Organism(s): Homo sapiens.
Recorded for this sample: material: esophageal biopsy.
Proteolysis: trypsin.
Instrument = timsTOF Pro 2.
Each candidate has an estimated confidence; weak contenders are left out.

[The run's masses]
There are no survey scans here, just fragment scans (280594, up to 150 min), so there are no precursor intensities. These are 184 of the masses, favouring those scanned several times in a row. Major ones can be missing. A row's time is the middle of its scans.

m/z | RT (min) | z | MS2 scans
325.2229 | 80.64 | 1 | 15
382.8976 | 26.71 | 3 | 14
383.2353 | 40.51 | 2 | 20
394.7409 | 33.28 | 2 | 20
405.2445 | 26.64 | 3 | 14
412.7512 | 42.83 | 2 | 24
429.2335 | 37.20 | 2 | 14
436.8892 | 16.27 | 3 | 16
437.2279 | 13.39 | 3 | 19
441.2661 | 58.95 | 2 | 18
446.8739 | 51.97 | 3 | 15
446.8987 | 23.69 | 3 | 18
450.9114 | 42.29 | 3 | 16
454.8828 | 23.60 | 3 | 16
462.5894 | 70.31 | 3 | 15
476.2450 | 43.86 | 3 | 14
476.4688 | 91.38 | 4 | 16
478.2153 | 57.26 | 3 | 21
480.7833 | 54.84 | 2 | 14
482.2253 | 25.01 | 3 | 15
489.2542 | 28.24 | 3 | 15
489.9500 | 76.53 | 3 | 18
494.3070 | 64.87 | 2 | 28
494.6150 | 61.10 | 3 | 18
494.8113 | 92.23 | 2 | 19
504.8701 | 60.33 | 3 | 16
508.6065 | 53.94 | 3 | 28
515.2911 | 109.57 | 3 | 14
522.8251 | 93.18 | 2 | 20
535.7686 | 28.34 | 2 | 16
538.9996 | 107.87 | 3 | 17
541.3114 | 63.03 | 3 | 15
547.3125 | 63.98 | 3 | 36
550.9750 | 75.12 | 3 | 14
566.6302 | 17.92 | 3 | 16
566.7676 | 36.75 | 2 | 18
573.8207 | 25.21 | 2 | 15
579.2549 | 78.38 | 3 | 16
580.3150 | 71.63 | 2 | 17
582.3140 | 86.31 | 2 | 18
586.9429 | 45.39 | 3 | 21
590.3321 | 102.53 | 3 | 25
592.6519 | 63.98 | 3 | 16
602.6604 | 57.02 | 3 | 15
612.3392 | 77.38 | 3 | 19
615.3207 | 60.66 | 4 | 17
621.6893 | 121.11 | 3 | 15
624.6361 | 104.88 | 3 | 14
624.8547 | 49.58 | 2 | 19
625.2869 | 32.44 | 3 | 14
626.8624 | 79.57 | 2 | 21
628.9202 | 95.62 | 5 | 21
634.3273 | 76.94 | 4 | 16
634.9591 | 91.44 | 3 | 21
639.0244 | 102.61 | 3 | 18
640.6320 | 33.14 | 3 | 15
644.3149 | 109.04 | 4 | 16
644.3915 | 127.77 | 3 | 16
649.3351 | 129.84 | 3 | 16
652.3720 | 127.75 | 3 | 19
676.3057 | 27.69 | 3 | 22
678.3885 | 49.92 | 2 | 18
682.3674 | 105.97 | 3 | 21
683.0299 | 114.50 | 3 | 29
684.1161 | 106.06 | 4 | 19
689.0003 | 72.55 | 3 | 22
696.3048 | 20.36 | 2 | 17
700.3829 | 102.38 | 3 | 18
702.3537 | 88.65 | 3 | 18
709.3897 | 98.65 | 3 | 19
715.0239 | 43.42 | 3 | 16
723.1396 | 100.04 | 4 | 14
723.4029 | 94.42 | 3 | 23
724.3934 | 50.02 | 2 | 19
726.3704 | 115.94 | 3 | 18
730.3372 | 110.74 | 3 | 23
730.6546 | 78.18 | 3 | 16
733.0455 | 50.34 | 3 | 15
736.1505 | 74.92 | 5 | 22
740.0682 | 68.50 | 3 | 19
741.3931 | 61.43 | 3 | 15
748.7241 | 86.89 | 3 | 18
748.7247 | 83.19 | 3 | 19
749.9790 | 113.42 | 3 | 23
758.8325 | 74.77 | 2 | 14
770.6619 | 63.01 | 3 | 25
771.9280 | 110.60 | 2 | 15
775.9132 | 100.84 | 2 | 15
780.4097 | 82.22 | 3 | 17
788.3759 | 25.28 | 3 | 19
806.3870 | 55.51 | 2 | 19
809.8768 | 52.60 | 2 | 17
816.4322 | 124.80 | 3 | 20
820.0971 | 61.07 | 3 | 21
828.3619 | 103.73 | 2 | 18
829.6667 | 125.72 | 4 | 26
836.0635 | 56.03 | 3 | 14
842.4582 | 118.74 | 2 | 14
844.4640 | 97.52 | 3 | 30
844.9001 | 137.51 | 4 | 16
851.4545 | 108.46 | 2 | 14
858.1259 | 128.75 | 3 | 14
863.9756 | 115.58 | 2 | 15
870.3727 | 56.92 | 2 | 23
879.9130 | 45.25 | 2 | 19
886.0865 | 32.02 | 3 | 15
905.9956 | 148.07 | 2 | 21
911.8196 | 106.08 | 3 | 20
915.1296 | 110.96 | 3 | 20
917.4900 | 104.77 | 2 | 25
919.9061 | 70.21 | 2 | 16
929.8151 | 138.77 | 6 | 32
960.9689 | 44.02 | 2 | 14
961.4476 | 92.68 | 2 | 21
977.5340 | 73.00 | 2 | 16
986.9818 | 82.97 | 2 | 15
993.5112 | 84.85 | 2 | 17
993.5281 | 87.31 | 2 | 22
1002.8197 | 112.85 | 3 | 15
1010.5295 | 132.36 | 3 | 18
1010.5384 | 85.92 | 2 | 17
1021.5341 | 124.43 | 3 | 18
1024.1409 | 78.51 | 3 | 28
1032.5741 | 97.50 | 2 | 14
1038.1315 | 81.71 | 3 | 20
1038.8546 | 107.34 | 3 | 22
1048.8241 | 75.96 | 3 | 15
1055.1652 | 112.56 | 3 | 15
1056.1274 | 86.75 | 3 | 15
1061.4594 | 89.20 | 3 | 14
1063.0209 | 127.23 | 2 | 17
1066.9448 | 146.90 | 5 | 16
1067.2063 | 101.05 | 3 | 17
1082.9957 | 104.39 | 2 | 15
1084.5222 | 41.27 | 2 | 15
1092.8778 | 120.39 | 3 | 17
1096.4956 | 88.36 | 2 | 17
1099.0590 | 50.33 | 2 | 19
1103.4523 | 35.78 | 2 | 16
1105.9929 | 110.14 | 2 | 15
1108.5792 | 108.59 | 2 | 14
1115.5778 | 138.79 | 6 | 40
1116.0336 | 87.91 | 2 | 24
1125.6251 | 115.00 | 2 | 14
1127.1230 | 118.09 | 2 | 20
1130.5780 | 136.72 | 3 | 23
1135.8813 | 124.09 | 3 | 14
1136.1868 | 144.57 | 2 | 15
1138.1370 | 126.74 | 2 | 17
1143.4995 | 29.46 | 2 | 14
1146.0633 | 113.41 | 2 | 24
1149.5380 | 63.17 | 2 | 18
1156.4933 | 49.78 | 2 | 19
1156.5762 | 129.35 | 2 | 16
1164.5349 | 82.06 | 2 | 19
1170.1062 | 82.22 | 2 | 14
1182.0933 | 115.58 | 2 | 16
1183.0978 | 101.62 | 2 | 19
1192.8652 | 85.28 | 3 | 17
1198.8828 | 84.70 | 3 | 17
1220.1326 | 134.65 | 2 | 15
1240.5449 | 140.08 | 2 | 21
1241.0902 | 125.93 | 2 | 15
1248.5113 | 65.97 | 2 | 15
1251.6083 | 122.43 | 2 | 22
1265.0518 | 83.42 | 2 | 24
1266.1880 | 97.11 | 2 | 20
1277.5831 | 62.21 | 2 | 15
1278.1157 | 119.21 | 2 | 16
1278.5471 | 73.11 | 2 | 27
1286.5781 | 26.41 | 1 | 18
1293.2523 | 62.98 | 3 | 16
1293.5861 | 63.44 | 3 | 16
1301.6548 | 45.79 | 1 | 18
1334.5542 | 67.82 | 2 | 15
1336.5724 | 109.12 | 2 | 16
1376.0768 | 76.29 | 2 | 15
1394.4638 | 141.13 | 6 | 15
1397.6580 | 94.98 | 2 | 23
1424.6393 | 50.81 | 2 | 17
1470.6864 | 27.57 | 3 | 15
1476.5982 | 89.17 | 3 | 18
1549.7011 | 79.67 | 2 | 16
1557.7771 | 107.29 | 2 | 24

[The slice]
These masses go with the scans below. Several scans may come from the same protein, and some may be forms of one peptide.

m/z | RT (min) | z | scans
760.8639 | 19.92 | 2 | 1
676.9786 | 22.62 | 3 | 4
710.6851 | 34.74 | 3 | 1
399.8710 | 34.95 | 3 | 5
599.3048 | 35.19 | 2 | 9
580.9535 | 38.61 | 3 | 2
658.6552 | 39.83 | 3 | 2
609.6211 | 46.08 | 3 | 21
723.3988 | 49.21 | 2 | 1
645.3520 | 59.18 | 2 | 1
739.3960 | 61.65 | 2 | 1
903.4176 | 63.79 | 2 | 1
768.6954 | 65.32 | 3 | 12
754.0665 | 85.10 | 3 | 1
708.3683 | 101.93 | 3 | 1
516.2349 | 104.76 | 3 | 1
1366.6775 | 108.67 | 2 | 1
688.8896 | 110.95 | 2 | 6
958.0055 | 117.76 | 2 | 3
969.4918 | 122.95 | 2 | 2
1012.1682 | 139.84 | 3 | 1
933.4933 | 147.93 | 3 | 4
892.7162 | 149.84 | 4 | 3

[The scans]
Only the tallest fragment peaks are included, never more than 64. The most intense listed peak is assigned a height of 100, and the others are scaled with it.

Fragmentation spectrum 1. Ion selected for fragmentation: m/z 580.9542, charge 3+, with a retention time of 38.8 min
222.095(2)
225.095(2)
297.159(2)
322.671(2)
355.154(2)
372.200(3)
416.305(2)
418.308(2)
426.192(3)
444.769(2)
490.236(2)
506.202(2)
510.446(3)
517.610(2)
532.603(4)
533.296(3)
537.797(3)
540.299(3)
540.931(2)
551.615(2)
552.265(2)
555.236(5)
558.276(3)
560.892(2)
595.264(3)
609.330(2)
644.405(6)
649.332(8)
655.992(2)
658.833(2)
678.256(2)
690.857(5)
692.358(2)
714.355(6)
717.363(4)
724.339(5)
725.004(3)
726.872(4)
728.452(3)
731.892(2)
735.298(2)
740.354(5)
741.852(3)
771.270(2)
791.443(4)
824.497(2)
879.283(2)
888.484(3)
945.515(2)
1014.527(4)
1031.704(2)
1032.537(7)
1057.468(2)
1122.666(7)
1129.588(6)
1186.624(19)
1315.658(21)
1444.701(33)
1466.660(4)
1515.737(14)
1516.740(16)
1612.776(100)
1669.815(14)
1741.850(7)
Fragment assignments: y3 +LRK (416.305) | y5 +EV (644.405) | y6 +M[Oxidation] (791.443) | y7 +P (888.484) | y8 +G (945.515) | y9 +S (1032.537) | y10 +P (1129.588) | y11 +G (1186.624) | y12 +E (1315.658) | y13 +E (1444.701) | y14 +A (1515.737) | y15 +P (1612.776) | y16 +G (1669.815) | b4 (297.159) | b5 +E (426.192) | b6 +E (555.236) | y7-64 (824.497) | y9-18 (1014.527) | y12-18^2 (649.332) | y13-17^2 (714.355) | y14 13C (1516.740)
First choice: AGPAEEGPSGPM[Oxidation]EVLRK [almost certain]

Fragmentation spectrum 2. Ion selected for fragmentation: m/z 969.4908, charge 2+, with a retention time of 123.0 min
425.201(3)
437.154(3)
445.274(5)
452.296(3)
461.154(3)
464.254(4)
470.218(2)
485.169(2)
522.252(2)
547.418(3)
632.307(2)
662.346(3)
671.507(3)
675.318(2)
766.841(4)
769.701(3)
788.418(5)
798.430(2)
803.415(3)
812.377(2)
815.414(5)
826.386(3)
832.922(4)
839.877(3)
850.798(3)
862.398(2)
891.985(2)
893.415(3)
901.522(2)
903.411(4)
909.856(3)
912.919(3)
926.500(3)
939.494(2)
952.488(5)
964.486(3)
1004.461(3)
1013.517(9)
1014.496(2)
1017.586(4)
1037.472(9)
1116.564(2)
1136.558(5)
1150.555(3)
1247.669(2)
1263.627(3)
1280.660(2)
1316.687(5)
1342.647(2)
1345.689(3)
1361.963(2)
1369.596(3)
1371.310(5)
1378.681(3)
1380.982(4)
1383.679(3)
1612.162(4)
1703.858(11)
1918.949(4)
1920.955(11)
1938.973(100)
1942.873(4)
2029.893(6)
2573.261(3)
Fragment assignments: y4 (445.274) | y7 +EID[Cation:Al] (826.386) | y9 +PN (1037.472) | y10 +L (1150.555) | y11 +L (1263.627) | b7 (788.418) | b8 +L (901.522) | y12-17 (1345.689) | y14-17^2 (803.415)
First choice: DLSM[Oxidation]IVLLPNEIDGLQK with an aluminium ion in place of three protons (+23.958 Da); the site is not settled [about even]

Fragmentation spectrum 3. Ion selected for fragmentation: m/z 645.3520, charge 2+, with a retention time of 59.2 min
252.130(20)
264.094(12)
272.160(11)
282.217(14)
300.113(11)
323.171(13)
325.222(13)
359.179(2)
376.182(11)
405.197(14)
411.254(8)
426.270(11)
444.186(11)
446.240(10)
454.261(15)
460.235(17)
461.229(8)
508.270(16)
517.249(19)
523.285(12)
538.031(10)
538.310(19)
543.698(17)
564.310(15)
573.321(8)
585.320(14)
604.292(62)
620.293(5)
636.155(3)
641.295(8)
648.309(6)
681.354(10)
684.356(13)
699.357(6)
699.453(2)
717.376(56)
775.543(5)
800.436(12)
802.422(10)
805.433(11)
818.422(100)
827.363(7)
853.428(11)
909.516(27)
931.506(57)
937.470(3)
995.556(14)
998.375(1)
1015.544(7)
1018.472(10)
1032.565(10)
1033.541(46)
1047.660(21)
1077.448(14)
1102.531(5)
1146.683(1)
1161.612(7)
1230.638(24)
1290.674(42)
Fragment assignments: y4 (460.235) | y6 +SG (604.292) | y7 +I (717.376) | y8 +T (818.422) | y9 +L (931.506) | b6 (573.321) | y10-17^2 (508.270) | b5-18 (454.261)
First choice: GSLTLTISGESPK [almost certain]

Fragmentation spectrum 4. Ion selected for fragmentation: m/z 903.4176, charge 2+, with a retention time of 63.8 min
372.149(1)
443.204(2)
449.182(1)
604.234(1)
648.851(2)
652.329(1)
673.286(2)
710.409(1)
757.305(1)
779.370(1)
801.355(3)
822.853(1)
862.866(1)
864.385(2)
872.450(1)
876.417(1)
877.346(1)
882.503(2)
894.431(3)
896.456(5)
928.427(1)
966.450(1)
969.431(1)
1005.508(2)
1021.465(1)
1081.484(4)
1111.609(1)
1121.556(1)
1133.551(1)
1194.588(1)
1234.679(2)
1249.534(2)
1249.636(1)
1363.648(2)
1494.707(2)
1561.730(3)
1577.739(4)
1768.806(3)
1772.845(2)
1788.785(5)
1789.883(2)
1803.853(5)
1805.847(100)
Fragment assignments: y10 (1005.508) | y12 +GA (1133.551) | y14 +TE (1363.648) | b4 (443.204) | b6 +TE (673.286) | b8 +GA (801.355) | prec-18^2 (894.431) | prec (1805.847)
First choice: HSFATEGAGAVENFAAAR [about even]

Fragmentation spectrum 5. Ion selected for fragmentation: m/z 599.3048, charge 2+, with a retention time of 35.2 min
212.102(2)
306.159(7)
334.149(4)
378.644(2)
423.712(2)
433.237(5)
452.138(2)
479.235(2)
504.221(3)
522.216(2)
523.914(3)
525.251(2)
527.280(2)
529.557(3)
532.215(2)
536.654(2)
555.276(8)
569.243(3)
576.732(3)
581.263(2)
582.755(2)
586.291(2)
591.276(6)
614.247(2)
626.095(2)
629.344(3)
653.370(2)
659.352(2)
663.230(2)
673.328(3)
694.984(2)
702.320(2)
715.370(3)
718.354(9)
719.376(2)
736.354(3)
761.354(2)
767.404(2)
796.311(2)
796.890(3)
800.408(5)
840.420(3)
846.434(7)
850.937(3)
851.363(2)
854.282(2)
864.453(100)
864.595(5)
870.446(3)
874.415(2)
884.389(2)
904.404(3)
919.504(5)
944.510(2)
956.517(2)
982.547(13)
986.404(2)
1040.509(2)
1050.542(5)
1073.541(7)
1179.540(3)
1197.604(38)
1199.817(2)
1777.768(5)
Fragment assignments: y5 (653.370) | y6 +N (767.404) | y7 +P (864.453) | y8 +W (1050.542) | b2 +FW (334.149) | y7-18 (846.434) | a2 (306.159) | prec (1197.604) | internal PNKNTY (718.354)
First choice: FWPNKNTYK [almost certain]

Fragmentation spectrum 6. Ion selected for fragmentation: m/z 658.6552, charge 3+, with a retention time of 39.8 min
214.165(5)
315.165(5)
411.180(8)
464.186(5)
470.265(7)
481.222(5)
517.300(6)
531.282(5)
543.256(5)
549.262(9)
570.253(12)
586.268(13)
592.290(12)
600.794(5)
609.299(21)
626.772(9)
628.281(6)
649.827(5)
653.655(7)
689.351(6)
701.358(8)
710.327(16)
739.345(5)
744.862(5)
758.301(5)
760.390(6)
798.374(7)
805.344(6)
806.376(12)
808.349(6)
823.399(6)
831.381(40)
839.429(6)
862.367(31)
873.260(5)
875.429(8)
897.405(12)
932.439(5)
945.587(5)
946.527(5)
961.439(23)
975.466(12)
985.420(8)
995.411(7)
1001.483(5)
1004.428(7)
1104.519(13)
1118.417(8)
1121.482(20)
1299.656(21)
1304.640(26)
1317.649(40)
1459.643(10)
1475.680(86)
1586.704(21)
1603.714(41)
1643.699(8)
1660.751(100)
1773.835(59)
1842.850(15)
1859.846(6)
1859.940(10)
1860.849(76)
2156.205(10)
Fragment assignments: y14 (1475.680) | y15 +Q (1603.714) | y16 +G (1660.751) | y17 +L (1773.835) | y18 +S (1860.849) | b16^2 (823.399) | y10-18^2 (549.262) | y15-17 (1586.704) | y16-17 (1643.699) | y18-18 (1842.850)
First choice: LSLGQGDSTEAATEERGPR [highly likely]

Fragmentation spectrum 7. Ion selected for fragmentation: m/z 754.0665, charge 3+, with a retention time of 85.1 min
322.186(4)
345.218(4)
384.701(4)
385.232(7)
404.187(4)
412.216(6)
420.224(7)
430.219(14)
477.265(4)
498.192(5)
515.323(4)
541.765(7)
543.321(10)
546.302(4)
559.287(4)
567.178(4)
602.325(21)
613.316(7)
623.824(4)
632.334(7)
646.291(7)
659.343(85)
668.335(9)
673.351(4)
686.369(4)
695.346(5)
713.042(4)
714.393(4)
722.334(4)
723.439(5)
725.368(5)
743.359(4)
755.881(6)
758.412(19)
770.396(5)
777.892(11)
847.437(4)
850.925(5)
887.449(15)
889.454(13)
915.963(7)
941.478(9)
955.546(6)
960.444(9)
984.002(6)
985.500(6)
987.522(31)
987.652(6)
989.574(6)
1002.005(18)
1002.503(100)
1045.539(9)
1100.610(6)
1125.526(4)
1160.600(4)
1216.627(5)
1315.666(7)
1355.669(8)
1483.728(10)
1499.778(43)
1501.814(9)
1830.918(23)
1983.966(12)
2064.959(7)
Fragment assignments: y3 +LGR (345.218) | y6 +GEA (602.325) | y7 +G (659.343) | y8 +V (758.412) | y9 +E (887.449) | y10 +D (1002.503)
First choice: AAVTAFWGKVKVDEVGGEALGR [highly likely]

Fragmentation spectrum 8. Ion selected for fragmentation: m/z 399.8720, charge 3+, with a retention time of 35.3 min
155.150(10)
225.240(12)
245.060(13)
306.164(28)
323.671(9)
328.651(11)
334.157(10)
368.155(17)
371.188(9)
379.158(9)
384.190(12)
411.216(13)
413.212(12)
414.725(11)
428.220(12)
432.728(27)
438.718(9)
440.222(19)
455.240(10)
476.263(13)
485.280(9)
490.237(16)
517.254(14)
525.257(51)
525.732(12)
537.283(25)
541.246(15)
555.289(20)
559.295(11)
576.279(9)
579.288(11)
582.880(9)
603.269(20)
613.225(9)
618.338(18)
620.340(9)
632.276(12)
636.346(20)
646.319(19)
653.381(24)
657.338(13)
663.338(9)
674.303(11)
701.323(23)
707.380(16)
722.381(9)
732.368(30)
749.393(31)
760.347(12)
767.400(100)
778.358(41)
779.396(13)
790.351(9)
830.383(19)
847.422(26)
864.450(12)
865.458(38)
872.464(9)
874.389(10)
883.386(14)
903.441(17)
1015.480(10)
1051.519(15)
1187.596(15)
The same neutral mass as scan 5, in a different charge state and at about the same time. Shared peaks include that scan's b2, y6 and y7.
Fragment assignments: y3 +TYK (411.216) | y4 +N (525.257) | y6 +NK (767.400) | y7 +P (864.450) | y7^2 (432.728) | b2 +FW (334.157) | b8 (1051.519) | y5-17 (636.346) | y6-18 (749.393) | y7-17 (847.422) | b8-18^2 (517.254) | a2 (306.164) | internal NTY (379.158)
First choice: FWPNKNTYK [almost certain]

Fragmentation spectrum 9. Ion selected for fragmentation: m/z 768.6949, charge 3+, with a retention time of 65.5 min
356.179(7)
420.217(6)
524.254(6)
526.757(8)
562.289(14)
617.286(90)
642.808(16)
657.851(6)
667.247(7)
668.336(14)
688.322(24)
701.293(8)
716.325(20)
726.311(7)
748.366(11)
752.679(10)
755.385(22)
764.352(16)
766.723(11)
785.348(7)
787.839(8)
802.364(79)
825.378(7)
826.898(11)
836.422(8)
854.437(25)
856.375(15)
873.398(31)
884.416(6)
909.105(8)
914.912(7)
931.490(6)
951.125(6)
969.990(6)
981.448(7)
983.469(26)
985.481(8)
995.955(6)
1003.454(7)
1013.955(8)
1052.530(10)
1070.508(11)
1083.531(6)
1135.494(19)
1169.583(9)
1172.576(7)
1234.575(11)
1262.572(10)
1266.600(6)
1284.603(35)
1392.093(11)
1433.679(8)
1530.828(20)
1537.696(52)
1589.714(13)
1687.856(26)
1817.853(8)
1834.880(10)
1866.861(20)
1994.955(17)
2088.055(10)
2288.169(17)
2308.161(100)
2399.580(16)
Fragment assignments: y5 (617.286) | y6 +A (688.322) | y7 +N (802.364) | y8 +A (873.398) | y10 +DF (1135.494) | b5 (668.336) | b7 +SV (854.437) | b8 +E (983.469) | b9 +S (1070.508) | b10 +V (1169.583) | b11 +D (1284.603) | b11^2 (642.808) | y8-17 (856.375) | b7-18 (836.422) | b9-18^2 (526.757) | b11-18 (1266.600) | b16-17^2 (884.416)
First choice: KFYQTSVESVDFANAPEESR [almost certain]

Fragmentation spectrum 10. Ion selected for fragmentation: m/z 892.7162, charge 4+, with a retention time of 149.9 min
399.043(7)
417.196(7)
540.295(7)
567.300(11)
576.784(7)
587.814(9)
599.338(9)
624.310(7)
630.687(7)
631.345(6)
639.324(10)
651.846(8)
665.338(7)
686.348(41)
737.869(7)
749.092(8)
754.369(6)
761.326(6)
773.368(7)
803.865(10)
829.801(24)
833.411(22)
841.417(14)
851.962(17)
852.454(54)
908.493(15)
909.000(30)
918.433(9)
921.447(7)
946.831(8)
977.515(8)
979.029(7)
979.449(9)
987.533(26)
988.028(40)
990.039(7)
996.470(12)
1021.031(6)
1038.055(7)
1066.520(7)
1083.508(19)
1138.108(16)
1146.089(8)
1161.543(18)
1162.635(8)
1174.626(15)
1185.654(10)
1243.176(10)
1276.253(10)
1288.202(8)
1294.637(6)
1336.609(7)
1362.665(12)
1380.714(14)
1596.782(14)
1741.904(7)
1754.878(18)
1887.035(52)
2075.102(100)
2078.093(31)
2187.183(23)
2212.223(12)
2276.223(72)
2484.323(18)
Fragment assignments: y16^2 (851.962) | y17^2 +L (908.493) | y18 +A (1887.035) | y19^2 +S (987.533) | y20 +T (2075.102) | y20^2 (1038.055) | y22^2 +SI (1138.108) | y24^2 +PI (1243.176) | b6 (686.348) | b7 +F (833.411) | b8 +Y (996.470) | b9 +S (1083.508) | b15^2 (841.417) | y19-17^2 (979.029) | y23-18^2 (1185.654) | b8-17 (979.449) | b12-18 (1362.665) | internal PISITS (599.338) | y17^2 13C (909.000) | y19^2 13C (988.028)
First choice: SKENNIFYSPISITSALGM[Oxidation]VLLGAKDNTAQQIK [highly likely]

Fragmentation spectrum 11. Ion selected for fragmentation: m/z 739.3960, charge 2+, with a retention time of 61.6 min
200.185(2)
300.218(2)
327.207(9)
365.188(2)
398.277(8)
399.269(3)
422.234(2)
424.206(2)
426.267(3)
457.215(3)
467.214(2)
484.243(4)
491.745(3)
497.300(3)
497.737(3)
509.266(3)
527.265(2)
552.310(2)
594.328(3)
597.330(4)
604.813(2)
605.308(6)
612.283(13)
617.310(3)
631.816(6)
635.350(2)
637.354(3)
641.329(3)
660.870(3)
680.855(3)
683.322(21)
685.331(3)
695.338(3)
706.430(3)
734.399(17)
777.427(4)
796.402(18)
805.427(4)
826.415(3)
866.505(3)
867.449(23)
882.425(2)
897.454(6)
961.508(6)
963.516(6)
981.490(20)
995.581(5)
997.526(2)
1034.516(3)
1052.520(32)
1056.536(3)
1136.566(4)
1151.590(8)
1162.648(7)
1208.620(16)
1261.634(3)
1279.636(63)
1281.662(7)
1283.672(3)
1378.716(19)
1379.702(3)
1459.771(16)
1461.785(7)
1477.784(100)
Fragment assignments: y4 (612.283) | y5 +A (683.322) | y6 +L (796.402) | y7 +A (867.449) | y8 +N (981.490) | y9 +A (1052.520) | y10 +V (1151.590) | y11 +G (1208.620) | y11^2 (604.813) | y12 +A (1279.636) | y13 +V (1378.716) | b4 (327.207) | b5 +V (426.267) | b6 +A (497.300) | b10 (866.505) | y12-17^2 (631.816) | b7-17 (594.328) | prec (1477.784)
First choice: VVAGVANALAHRYH [almost certain]

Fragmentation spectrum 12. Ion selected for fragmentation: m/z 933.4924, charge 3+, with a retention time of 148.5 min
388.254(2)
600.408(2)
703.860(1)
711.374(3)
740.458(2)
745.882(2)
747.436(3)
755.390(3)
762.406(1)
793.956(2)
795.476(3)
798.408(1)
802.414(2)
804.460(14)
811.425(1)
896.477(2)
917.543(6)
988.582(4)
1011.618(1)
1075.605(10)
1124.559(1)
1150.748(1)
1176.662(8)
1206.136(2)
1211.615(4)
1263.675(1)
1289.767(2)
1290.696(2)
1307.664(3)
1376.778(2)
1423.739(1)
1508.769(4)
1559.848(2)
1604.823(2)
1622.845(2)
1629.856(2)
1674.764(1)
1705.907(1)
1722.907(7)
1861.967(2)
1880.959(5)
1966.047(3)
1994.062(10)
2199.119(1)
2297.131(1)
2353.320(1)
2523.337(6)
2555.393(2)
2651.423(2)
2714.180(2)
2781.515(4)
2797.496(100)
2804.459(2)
Fragment assignments: y4 (388.254) | y6 +VL (600.408) | y7 +M[Oxidation] (747.436) | y8 +G (804.460) | y9 +L (917.543) | y10 +A (988.582) | y11 +S (1075.605) | y12 +T (1176.662) | y13 +I (1289.767) | y14 +S (1376.778) | y16^2 +PI (793.956) | b9 (1124.559) | b10 +S (1211.615) | b12^2 +PI (711.374) | b13 +S (1508.769) | b14^2 +I (811.425) | b15 +T (1722.907) | b17 +SA (1880.959) | b18 +L (1994.062) | b23 (2523.337) | b24^2 +G (1290.696) | b25 +A (2651.423) | y11-64 (1011.618) | y19-18 (1966.047) | b13-18^2 (745.882) | b14-17 (1604.823) | b14-18^2 (802.414) | b15-17 (1705.907) | b16-18^2 (896.477) | prec (2797.496)
First choice: KSKENNIFYSPISITSALGM[Oxidation]VLLGAK isolated at M+1 [highly likely]

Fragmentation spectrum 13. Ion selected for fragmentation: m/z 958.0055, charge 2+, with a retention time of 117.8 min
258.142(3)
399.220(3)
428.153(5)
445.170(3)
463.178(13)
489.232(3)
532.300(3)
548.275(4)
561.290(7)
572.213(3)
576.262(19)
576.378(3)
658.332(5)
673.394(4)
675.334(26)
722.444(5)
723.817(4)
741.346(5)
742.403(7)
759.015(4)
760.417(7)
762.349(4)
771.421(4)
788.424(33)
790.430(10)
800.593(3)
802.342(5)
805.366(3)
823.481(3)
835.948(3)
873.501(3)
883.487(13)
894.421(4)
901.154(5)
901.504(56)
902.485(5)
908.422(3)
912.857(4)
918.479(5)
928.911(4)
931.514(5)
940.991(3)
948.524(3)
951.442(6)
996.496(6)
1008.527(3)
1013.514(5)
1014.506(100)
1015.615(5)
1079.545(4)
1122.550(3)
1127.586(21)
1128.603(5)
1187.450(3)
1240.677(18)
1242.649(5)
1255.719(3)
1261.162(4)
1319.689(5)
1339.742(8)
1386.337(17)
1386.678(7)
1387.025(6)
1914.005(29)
Fragment assignments: y5 (561.290) | y9 (1014.506) | y10 +L (1127.586) | y11 +L (1240.677) | y12 +V (1339.742) | b4 (463.178) | b5 +I (576.262) | b6 +V (675.334) | b7 +L (788.424) | b8 +L (901.504) | y2-18 (258.142) | y9-18 (996.496) | b4-18 (445.170) | b8-18 (883.487) | a5 (548.275) | internal IDGL (399.220)
First choice: DLSM[Oxidation]IVLLPNEIDGLQ[Deamidated]K [about even]; or DLSM[Oxidation]IVLLPN[Deamidated]EIDGLQK [less likely]

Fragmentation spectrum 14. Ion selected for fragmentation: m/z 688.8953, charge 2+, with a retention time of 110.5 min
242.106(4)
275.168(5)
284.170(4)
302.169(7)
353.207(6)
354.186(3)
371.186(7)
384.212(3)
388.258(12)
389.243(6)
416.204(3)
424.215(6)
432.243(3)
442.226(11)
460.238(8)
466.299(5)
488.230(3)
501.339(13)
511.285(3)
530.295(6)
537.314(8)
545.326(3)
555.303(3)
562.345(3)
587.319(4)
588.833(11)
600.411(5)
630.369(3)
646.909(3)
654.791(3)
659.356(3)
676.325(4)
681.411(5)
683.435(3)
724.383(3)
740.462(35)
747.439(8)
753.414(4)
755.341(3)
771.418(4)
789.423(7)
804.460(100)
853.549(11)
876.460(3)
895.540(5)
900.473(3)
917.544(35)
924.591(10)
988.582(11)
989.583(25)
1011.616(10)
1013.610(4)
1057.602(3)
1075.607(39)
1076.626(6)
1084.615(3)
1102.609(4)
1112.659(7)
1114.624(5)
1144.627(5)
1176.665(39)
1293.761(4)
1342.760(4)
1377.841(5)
Fragment assignments: y3 +GAK (275.168) | y4 +L (388.258) | y5 +L (501.339) | y6 +V (600.411) | y7 +M[Oxidation] (747.439) | y8 +G (804.460) | y9 +L (917.544) | y10 +A (988.582) | y11 +S (1075.607) | y12 +T (1176.665) | y12^2 (588.833) | b3 +SIT (302.169) | b5 +SA (460.238) | b11 (1102.609) | y8-64 (740.462) | y9-64 (853.549) | y11-64 (1011.616) | y11-18 (1057.602) | y12-64 (1112.659) | b4-18 (371.186) | b5-18 (442.226) | b6-18 (555.303) | b11-18 (1084.615) | a5 (432.243)
First choice: SITSALGM[Oxidation]VLLGAK [almost certain]

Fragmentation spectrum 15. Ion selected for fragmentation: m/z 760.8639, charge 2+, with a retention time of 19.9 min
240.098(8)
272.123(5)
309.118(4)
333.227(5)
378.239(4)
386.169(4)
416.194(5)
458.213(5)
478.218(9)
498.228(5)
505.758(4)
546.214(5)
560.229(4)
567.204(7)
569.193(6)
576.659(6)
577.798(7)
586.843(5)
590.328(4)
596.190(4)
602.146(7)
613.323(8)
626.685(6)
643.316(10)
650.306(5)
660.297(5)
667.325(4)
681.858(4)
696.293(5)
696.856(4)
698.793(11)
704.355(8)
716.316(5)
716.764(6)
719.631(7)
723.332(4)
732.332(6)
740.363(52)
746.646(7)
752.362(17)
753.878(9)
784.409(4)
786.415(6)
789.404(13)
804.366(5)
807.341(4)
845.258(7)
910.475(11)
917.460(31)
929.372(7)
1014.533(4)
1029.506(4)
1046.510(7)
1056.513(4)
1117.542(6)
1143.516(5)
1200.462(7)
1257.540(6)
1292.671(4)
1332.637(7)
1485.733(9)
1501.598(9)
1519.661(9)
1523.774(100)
Fragment assignments: y9 (789.404) | y11 +GA (917.460) | y12 +E (1046.510) | y13 +A (1117.542) | y15 +SQ (1332.637) | b4-18 (386.169) | prec-17^2 (752.362)
First choice: STSQAEGAAGAAAATEK [highly likely]

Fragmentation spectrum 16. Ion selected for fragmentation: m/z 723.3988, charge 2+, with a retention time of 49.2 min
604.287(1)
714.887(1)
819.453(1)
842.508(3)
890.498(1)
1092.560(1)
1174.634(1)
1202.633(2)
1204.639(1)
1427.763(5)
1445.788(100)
Fragment assignments: y6 (604.287) | b8 (842.508) | b12 (1202.633) | prec-17^2 (714.887) | prec (1445.788)
First choice: RGSLTLTISGESPK [about even]

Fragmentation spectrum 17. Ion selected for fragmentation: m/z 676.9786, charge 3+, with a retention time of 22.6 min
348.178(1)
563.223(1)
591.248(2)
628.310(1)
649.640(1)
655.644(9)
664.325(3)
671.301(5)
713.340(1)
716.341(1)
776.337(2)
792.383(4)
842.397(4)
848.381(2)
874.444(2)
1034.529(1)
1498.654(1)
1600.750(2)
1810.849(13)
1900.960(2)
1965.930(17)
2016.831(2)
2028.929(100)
Fragment assignments: y5 (664.325) | y6 +Q (792.383) | y8 +EL (1034.529) | prec-64^3 (655.644) | prec-17^3 (671.301) | prec (2028.929)
First choice: AMKDEEKM[Dioxidation]ELQEM[Oxidation]QLK [less likely]; or AMKDEEKM[Dioxidation]EIQEM[Oxidation]QLK [less likely]; or AM[Dioxidation]KDEEKMELQEM[Oxidation]QLK [less likely]

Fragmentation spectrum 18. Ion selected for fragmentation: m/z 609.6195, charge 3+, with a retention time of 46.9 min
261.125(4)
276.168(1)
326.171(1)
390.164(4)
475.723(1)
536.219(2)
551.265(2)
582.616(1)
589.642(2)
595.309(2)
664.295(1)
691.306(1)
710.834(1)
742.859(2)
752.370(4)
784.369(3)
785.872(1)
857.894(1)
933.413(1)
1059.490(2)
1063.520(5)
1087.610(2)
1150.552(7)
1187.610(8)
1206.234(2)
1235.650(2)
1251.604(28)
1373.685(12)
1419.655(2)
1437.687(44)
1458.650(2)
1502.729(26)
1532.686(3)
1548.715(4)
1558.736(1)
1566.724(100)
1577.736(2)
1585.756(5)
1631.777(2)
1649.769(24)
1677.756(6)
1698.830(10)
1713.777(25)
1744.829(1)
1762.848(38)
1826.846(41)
Fragment assignments: y2 +TR (276.168) | y7^2 (475.723) | y8 +L (1063.520) | y9 +S (1150.552) | y10 +T (1251.604) | y11 +W (1437.687) | y12 +E (1566.724) | y13 +M[Oxidation] (1713.777) | b2 +LM[Oxidation] (261.125) | b3 +E (390.164) | y5-17 (691.306) | y7-17 (933.413) | y10-64 (1187.610) | y11-64 (1373.685) | y11-18 (1419.655) | y11-17^2 (710.834) | y12-64 (1502.729) | y12-18 (1548.715) | y13-64 (1649.769) | b3-64 (326.171) | prec (1826.846)
First choice: LM[Oxidation]EWTSLQNM[Oxidation]RETR [almost certain]

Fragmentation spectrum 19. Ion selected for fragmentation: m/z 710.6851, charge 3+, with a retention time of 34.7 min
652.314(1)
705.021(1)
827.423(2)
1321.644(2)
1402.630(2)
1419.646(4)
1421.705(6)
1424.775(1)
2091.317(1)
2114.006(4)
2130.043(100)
Fragment assignments: y12^2 (652.314) | b8 (827.423) | prec-17^3 (705.021) | prec (2130.043)
First choice: RLSLGQGDSTEAATEERGPR [about even]

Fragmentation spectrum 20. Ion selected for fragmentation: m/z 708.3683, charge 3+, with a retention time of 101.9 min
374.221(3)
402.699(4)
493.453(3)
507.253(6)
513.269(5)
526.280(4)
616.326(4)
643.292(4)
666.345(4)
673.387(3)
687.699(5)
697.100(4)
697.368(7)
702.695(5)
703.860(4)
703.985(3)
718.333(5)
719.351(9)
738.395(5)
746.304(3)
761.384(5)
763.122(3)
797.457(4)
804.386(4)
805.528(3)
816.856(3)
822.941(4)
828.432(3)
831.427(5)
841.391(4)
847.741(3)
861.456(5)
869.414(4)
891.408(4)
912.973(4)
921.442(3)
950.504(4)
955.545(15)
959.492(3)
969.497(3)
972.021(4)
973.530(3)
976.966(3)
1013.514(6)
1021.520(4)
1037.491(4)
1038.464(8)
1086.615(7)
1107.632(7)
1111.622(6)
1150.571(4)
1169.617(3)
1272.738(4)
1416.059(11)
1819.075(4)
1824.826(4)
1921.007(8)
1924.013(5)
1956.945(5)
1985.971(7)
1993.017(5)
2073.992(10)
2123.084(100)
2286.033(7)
Fragment assignments: y6 (673.387) | y9 +PNE[Cation:Al] (1037.491) | y10 +L (1150.571) | y13^2 +IVL (738.395) | y17^2 (969.497) | b7 (761.384) | b9 +VL (973.530) | b10 +L (1086.615) | b9-18 (955.545) | prec-17^3 (702.695) | prec (2123.084)
First choice: GKDLSM[Oxidation]IVLLPNEIDGLQK and an aluminium ion in place of three protons (+23.958 Da), position not fixed by the fragments [less likely]

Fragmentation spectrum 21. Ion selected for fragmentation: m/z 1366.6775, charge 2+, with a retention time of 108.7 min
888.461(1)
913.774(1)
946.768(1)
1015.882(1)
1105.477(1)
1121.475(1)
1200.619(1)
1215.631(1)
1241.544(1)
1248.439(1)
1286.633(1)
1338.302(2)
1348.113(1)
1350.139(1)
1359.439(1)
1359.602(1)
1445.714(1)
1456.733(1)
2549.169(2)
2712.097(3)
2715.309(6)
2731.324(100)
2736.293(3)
Fragment assignments: none
First choice: no reliable match

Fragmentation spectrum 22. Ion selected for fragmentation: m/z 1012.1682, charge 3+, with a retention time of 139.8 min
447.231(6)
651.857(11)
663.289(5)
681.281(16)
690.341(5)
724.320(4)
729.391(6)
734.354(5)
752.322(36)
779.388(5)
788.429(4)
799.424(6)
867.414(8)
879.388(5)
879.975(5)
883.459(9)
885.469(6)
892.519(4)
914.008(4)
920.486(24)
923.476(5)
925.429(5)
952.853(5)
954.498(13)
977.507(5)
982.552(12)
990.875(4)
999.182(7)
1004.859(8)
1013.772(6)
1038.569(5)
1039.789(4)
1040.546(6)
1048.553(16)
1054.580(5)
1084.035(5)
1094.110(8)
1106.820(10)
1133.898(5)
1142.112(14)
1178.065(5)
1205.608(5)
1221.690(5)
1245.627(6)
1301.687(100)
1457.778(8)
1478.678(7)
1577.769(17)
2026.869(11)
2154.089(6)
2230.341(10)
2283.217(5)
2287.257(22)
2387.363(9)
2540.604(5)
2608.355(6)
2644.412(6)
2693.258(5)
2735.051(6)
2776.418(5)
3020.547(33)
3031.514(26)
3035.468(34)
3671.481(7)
Fragment assignments: y8 (920.486) | y10 +GA (1048.553) | y13 +PGV (1301.687) | y15 +GV (1457.778) | y15^2 (729.391) | y24 (2283.217) | y24^2 (1142.112) | b7 (752.322) | b16 (1577.769)
First choice: M[Oxidation]DAYALAPYAGAGPLVGVPGVGAPTPFSFPK [about even]

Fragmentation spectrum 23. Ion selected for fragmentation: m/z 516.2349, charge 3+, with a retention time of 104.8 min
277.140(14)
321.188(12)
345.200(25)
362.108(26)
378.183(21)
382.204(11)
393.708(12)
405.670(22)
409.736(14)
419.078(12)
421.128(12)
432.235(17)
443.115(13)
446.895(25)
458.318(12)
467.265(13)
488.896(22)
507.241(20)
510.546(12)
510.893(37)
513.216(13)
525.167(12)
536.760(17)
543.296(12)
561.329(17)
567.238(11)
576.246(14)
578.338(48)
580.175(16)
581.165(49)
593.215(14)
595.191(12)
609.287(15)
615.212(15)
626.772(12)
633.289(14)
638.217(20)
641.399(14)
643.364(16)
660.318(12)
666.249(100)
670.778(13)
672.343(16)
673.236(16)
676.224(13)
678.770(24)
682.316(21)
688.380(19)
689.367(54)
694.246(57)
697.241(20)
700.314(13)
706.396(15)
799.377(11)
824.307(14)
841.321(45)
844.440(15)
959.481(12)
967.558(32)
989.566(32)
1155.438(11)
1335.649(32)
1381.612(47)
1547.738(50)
Fragment assignments: y4 (578.338) | y5 +Q (706.396) | y10^2 (700.314) | b4 (581.165) | b5 +L (694.246) | b6 +F (841.321) | y5-17 (689.367) | y10-18 (1381.612) | a5 (666.249) | internal QFR (432.235)
First choice: FM[Oxidation]FDLFQQFRK, carrying an aluminium ion in place of three protons (+23.958 Da) at an undetermined site [highly likely]

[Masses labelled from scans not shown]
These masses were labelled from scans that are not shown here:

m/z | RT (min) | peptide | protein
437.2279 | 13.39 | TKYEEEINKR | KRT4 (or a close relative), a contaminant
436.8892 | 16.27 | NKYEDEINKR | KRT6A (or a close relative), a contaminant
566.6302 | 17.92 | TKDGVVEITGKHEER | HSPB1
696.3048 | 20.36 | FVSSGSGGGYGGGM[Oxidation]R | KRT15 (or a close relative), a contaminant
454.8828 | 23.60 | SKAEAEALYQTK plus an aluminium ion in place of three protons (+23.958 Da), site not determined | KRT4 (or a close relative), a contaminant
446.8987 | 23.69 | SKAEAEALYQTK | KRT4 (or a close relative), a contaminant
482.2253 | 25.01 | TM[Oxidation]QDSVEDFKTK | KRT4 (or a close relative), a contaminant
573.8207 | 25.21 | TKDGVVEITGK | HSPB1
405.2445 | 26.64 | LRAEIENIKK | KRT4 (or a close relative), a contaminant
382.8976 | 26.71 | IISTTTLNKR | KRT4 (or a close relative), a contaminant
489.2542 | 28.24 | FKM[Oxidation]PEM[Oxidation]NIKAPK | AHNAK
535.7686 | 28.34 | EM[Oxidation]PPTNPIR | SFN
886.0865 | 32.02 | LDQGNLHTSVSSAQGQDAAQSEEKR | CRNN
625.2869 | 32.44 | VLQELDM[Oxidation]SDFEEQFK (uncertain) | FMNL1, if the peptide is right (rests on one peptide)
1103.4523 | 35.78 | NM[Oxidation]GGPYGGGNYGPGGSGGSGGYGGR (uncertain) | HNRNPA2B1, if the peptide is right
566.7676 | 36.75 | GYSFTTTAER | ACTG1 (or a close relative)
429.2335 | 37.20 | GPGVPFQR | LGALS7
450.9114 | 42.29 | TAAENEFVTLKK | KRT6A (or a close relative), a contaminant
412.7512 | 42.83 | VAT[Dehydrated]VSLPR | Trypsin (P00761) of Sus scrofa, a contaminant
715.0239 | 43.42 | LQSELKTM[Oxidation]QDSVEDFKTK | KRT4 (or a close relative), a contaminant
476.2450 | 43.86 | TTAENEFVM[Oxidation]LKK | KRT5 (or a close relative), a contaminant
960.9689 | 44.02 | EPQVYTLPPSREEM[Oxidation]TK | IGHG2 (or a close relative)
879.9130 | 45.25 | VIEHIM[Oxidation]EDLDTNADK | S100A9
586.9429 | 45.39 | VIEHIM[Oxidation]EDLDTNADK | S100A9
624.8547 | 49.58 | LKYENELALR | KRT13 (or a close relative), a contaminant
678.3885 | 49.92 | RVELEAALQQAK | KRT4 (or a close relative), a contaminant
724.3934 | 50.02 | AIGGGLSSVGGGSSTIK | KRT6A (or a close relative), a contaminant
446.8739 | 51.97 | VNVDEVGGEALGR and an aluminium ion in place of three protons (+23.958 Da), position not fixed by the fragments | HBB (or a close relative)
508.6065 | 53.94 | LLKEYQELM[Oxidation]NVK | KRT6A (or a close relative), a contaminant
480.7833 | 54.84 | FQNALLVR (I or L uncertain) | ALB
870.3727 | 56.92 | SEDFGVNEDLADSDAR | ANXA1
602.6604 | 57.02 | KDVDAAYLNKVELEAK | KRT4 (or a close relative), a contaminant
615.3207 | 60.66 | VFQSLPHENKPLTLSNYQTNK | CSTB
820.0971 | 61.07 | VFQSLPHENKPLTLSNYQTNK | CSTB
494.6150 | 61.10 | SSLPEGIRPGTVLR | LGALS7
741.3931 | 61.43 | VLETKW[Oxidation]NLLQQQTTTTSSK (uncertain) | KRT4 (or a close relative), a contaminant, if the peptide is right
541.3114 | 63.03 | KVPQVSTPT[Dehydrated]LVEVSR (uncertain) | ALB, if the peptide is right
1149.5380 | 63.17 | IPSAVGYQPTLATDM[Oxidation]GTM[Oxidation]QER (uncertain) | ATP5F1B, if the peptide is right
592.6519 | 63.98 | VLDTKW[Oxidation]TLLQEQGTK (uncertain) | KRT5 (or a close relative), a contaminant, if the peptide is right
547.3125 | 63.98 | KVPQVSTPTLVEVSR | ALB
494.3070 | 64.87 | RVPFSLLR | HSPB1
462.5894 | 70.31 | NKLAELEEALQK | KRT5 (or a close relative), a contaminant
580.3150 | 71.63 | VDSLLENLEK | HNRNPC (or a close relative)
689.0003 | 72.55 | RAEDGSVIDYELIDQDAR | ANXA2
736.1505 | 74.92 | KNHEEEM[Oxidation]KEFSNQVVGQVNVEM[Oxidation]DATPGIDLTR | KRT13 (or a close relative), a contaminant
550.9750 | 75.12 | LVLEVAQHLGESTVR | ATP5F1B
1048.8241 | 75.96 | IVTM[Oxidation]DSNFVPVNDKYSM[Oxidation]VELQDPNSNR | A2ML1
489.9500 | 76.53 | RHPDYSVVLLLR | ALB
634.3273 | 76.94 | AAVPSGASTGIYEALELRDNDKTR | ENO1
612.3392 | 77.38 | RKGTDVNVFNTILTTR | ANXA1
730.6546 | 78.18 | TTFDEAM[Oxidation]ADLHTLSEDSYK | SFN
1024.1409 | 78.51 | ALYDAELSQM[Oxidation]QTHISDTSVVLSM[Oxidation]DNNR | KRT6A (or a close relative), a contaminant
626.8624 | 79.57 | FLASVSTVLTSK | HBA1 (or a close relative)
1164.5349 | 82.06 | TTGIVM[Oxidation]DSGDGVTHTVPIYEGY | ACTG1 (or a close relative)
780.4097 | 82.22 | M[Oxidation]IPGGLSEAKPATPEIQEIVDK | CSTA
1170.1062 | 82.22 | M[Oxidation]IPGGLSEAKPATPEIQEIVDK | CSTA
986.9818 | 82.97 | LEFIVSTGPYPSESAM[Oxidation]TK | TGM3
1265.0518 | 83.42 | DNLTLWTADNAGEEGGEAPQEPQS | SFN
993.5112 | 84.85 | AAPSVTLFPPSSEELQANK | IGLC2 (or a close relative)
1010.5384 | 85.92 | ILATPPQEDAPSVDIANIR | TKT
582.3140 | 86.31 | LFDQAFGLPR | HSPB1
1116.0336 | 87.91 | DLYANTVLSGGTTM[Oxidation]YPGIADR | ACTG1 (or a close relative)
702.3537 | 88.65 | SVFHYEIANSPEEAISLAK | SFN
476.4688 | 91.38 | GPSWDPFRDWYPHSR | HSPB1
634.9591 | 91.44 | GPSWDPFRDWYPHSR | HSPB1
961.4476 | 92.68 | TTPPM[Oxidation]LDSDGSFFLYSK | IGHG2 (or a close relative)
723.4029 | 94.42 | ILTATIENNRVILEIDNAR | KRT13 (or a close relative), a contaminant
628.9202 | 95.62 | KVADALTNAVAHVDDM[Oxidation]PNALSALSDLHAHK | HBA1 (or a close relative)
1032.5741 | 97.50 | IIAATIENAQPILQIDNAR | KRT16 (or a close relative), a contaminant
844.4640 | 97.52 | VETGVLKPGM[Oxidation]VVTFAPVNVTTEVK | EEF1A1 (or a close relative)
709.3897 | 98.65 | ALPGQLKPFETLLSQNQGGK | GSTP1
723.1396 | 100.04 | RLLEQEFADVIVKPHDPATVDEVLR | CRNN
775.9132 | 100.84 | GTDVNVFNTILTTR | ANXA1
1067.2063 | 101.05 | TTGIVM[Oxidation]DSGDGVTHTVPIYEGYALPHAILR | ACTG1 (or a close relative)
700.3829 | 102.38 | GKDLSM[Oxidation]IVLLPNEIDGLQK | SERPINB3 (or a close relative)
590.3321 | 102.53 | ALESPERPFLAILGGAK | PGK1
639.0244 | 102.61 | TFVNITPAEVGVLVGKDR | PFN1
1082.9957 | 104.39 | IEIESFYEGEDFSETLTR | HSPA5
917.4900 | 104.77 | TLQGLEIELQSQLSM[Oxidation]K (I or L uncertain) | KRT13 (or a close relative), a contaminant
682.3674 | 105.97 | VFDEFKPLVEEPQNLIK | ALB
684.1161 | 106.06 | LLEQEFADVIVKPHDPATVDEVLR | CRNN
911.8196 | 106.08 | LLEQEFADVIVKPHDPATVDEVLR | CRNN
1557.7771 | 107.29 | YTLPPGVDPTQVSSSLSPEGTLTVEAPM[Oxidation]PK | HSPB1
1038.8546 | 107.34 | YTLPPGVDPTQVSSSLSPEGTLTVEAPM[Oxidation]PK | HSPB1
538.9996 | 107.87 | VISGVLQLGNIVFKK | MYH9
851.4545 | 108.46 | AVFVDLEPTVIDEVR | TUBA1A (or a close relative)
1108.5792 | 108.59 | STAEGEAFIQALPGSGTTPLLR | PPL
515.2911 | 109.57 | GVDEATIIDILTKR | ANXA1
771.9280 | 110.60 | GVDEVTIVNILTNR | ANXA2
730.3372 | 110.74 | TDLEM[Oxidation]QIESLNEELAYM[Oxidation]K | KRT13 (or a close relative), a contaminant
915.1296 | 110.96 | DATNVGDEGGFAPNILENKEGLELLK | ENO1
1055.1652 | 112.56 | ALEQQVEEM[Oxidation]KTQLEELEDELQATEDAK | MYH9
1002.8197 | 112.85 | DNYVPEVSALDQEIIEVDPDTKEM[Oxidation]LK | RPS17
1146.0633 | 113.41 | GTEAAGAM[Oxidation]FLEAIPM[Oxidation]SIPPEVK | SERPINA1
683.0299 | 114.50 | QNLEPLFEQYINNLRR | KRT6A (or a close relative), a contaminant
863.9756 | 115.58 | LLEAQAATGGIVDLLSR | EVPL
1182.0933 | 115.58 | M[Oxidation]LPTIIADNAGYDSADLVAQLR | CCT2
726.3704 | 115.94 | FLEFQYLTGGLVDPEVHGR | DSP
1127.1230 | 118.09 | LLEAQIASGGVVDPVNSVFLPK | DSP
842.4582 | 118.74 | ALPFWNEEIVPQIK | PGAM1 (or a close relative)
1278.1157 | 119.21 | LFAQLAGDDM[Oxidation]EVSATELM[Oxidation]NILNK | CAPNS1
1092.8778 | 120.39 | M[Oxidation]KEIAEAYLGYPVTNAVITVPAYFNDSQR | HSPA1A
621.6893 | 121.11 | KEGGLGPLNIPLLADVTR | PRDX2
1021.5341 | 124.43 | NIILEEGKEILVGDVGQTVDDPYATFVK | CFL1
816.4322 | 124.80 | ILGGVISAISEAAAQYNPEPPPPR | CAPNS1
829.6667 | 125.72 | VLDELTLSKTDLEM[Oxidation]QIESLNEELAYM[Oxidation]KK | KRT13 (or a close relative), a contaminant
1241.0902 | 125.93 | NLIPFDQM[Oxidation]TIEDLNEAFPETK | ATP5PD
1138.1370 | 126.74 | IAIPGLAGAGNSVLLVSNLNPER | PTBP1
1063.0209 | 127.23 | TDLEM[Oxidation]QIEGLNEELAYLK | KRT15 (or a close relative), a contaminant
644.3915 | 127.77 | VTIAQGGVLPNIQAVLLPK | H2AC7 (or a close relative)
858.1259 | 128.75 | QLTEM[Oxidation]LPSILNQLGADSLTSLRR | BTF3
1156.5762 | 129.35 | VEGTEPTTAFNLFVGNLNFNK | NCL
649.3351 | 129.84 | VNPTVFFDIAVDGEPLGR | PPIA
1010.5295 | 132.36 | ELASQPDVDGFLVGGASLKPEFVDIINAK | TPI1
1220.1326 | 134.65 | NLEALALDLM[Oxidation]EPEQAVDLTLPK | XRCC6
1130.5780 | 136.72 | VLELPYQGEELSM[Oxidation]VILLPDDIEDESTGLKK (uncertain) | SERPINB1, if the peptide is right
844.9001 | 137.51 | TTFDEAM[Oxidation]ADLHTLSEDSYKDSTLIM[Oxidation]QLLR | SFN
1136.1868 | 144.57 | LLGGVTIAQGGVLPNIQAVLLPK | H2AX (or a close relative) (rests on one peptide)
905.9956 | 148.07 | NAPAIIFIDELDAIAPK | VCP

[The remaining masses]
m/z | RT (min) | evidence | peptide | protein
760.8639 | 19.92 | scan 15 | STSQAEGAAGAAAATEK | FAM83H
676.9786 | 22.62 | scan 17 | AMKDEEKM[Dioxidation]ELQEM[Oxidation]QLK (only a guess) | TPM4 (or a close relative), if the peptide is right
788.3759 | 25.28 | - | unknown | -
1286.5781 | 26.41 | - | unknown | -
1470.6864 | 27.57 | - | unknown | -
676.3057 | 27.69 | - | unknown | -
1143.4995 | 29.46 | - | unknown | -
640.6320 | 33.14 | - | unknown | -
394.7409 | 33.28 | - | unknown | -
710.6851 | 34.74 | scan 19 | RLSLGQGDSTEAATEERGPR (uncertain) | FAM83H, if the peptide is right
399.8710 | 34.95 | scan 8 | FWPNKNTYK | SERPINB3 (or a close relative)
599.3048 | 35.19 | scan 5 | FWPNKNTYK | SERPINB3 (or a close relative)
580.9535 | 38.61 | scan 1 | AGPAEEGPSGPM[Oxidation]EVLRK | FAM83H
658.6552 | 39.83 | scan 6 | LSLGQGDSTEAATEERGPR | FAM83H
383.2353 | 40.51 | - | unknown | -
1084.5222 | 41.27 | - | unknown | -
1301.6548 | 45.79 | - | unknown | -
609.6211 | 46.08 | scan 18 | LM[Oxidation]EWTSLQNM[Oxidation]RETR | SERPINB3
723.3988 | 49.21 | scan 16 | RGSLTLTISGESPK (uncertain) | FAM83H, if the peptide is right
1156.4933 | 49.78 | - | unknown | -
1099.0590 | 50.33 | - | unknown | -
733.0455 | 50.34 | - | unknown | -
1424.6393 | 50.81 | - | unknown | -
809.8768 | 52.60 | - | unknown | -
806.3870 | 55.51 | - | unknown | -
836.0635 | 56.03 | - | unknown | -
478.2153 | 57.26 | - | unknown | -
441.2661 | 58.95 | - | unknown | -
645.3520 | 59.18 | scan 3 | GSLTLTISGESPK | FAM83H
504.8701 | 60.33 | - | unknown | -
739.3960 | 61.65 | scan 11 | VVAGVANALAHRYH | HBB of Bos taurus (or a close relative), a contaminant
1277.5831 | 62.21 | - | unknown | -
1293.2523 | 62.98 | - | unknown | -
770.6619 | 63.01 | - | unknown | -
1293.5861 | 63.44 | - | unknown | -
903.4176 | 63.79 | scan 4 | HSFATEGAGAVENFAAAR (uncertain) | FAM83H, if the peptide is right
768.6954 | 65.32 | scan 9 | KFYQTSVESVDFANAPEESR | SERPINB3
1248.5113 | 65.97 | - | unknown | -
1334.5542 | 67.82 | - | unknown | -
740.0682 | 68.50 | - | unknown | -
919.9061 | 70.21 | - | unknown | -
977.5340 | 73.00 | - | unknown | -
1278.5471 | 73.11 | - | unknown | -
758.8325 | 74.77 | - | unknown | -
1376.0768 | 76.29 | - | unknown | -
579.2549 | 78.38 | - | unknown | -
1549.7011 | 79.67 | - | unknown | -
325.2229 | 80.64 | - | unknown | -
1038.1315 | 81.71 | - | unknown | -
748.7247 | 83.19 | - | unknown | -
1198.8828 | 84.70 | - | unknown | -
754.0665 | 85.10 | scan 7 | AAVTAFWGKVKVDEVGGEALGR | HBB of Bos taurus (or a close relative), a contaminant
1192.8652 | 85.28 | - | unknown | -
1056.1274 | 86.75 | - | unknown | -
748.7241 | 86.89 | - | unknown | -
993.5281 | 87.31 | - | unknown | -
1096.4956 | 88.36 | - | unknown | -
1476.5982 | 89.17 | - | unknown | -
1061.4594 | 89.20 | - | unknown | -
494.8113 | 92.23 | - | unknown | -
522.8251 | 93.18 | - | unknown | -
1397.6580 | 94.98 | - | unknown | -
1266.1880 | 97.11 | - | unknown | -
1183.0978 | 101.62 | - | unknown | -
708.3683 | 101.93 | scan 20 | GKDLSM[Oxidation]IVLLPNEIDGLQK with an aluminium ion in place of three protons (+23.958 Da); the site is not settled (only a guess) | SERPINB3 (or a close relative), if the peptide is right
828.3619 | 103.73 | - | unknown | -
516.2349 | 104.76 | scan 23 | FM[Oxidation]FDLFQQFRK with an aluminium ion in place of three protons (+23.958 Da); the site is not settled | SERPINB3 (or a close relative)
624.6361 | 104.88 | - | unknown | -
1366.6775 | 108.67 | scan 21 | unknown | -
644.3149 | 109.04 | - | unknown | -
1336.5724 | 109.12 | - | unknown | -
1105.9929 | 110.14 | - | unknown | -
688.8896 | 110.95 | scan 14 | SITSALGM[Oxidation]VLLGAK | SERPINB3 (or a close relative)
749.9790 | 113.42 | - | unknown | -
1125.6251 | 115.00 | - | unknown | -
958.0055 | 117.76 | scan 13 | DLSM[Oxidation]IVLLPNEIDGLQ[Deamidated]K (only a guess) | SERPINB3 (or a close relative), if the peptide is right
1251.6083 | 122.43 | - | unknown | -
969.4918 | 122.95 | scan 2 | DLSM[Oxidation]IVLLPNEIDGLQK with an aluminium ion in place of three protons (+23.958 Da) (unlocalised) (only a guess) | SERPINB3 (or a close relative), if the peptide is right
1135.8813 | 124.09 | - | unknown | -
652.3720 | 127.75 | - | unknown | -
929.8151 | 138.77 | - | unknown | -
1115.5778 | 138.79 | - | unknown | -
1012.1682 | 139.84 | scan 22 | M[Oxidation]DAYALAPYAGAGPLVGVPGVGAPTPFSFPK (uncertain) | FAM83H, if the peptide is right
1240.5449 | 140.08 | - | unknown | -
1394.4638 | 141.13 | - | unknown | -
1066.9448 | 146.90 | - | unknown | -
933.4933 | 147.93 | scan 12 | KSKENNIFYSPISITSALGM[Oxidation]VLLGAK isolated at M+1 | SERPINB3 (or a close relative)
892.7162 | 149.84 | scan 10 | SKENNIFYSPISITSALGM[Oxidation]VLLGAKDNTAQQIK | SERPINB3

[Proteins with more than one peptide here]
- Scans 1, 3, 6 and 15: 4 peptides of Protein FAM83H (FAM83H, Q6ZRV2). These scans cover residues 689-705, 935-964 and 1002-1020 of its 1179 residues. Scans 4, 16, 19 and 22 may belong here too.
- Scans 5, 8, 9, 10, 12, 14, 18 and 23: 7 peptides of Serpin B3 (SERPINB3, P29508). These scans cover residues 11-54, 125-144, 200-208 and 266-279 of its 390 residues. 4 of the peptides could also come from a close relative. Scans 2, 13 and 20 may belong here too.
- Scans 7 and 11: 2 peptides of Hemoglobin subunit beta (HBB, P02070, Bos taurus), a common contaminant. These scans cover residues 8-29 and 132-145 of its 145 residues.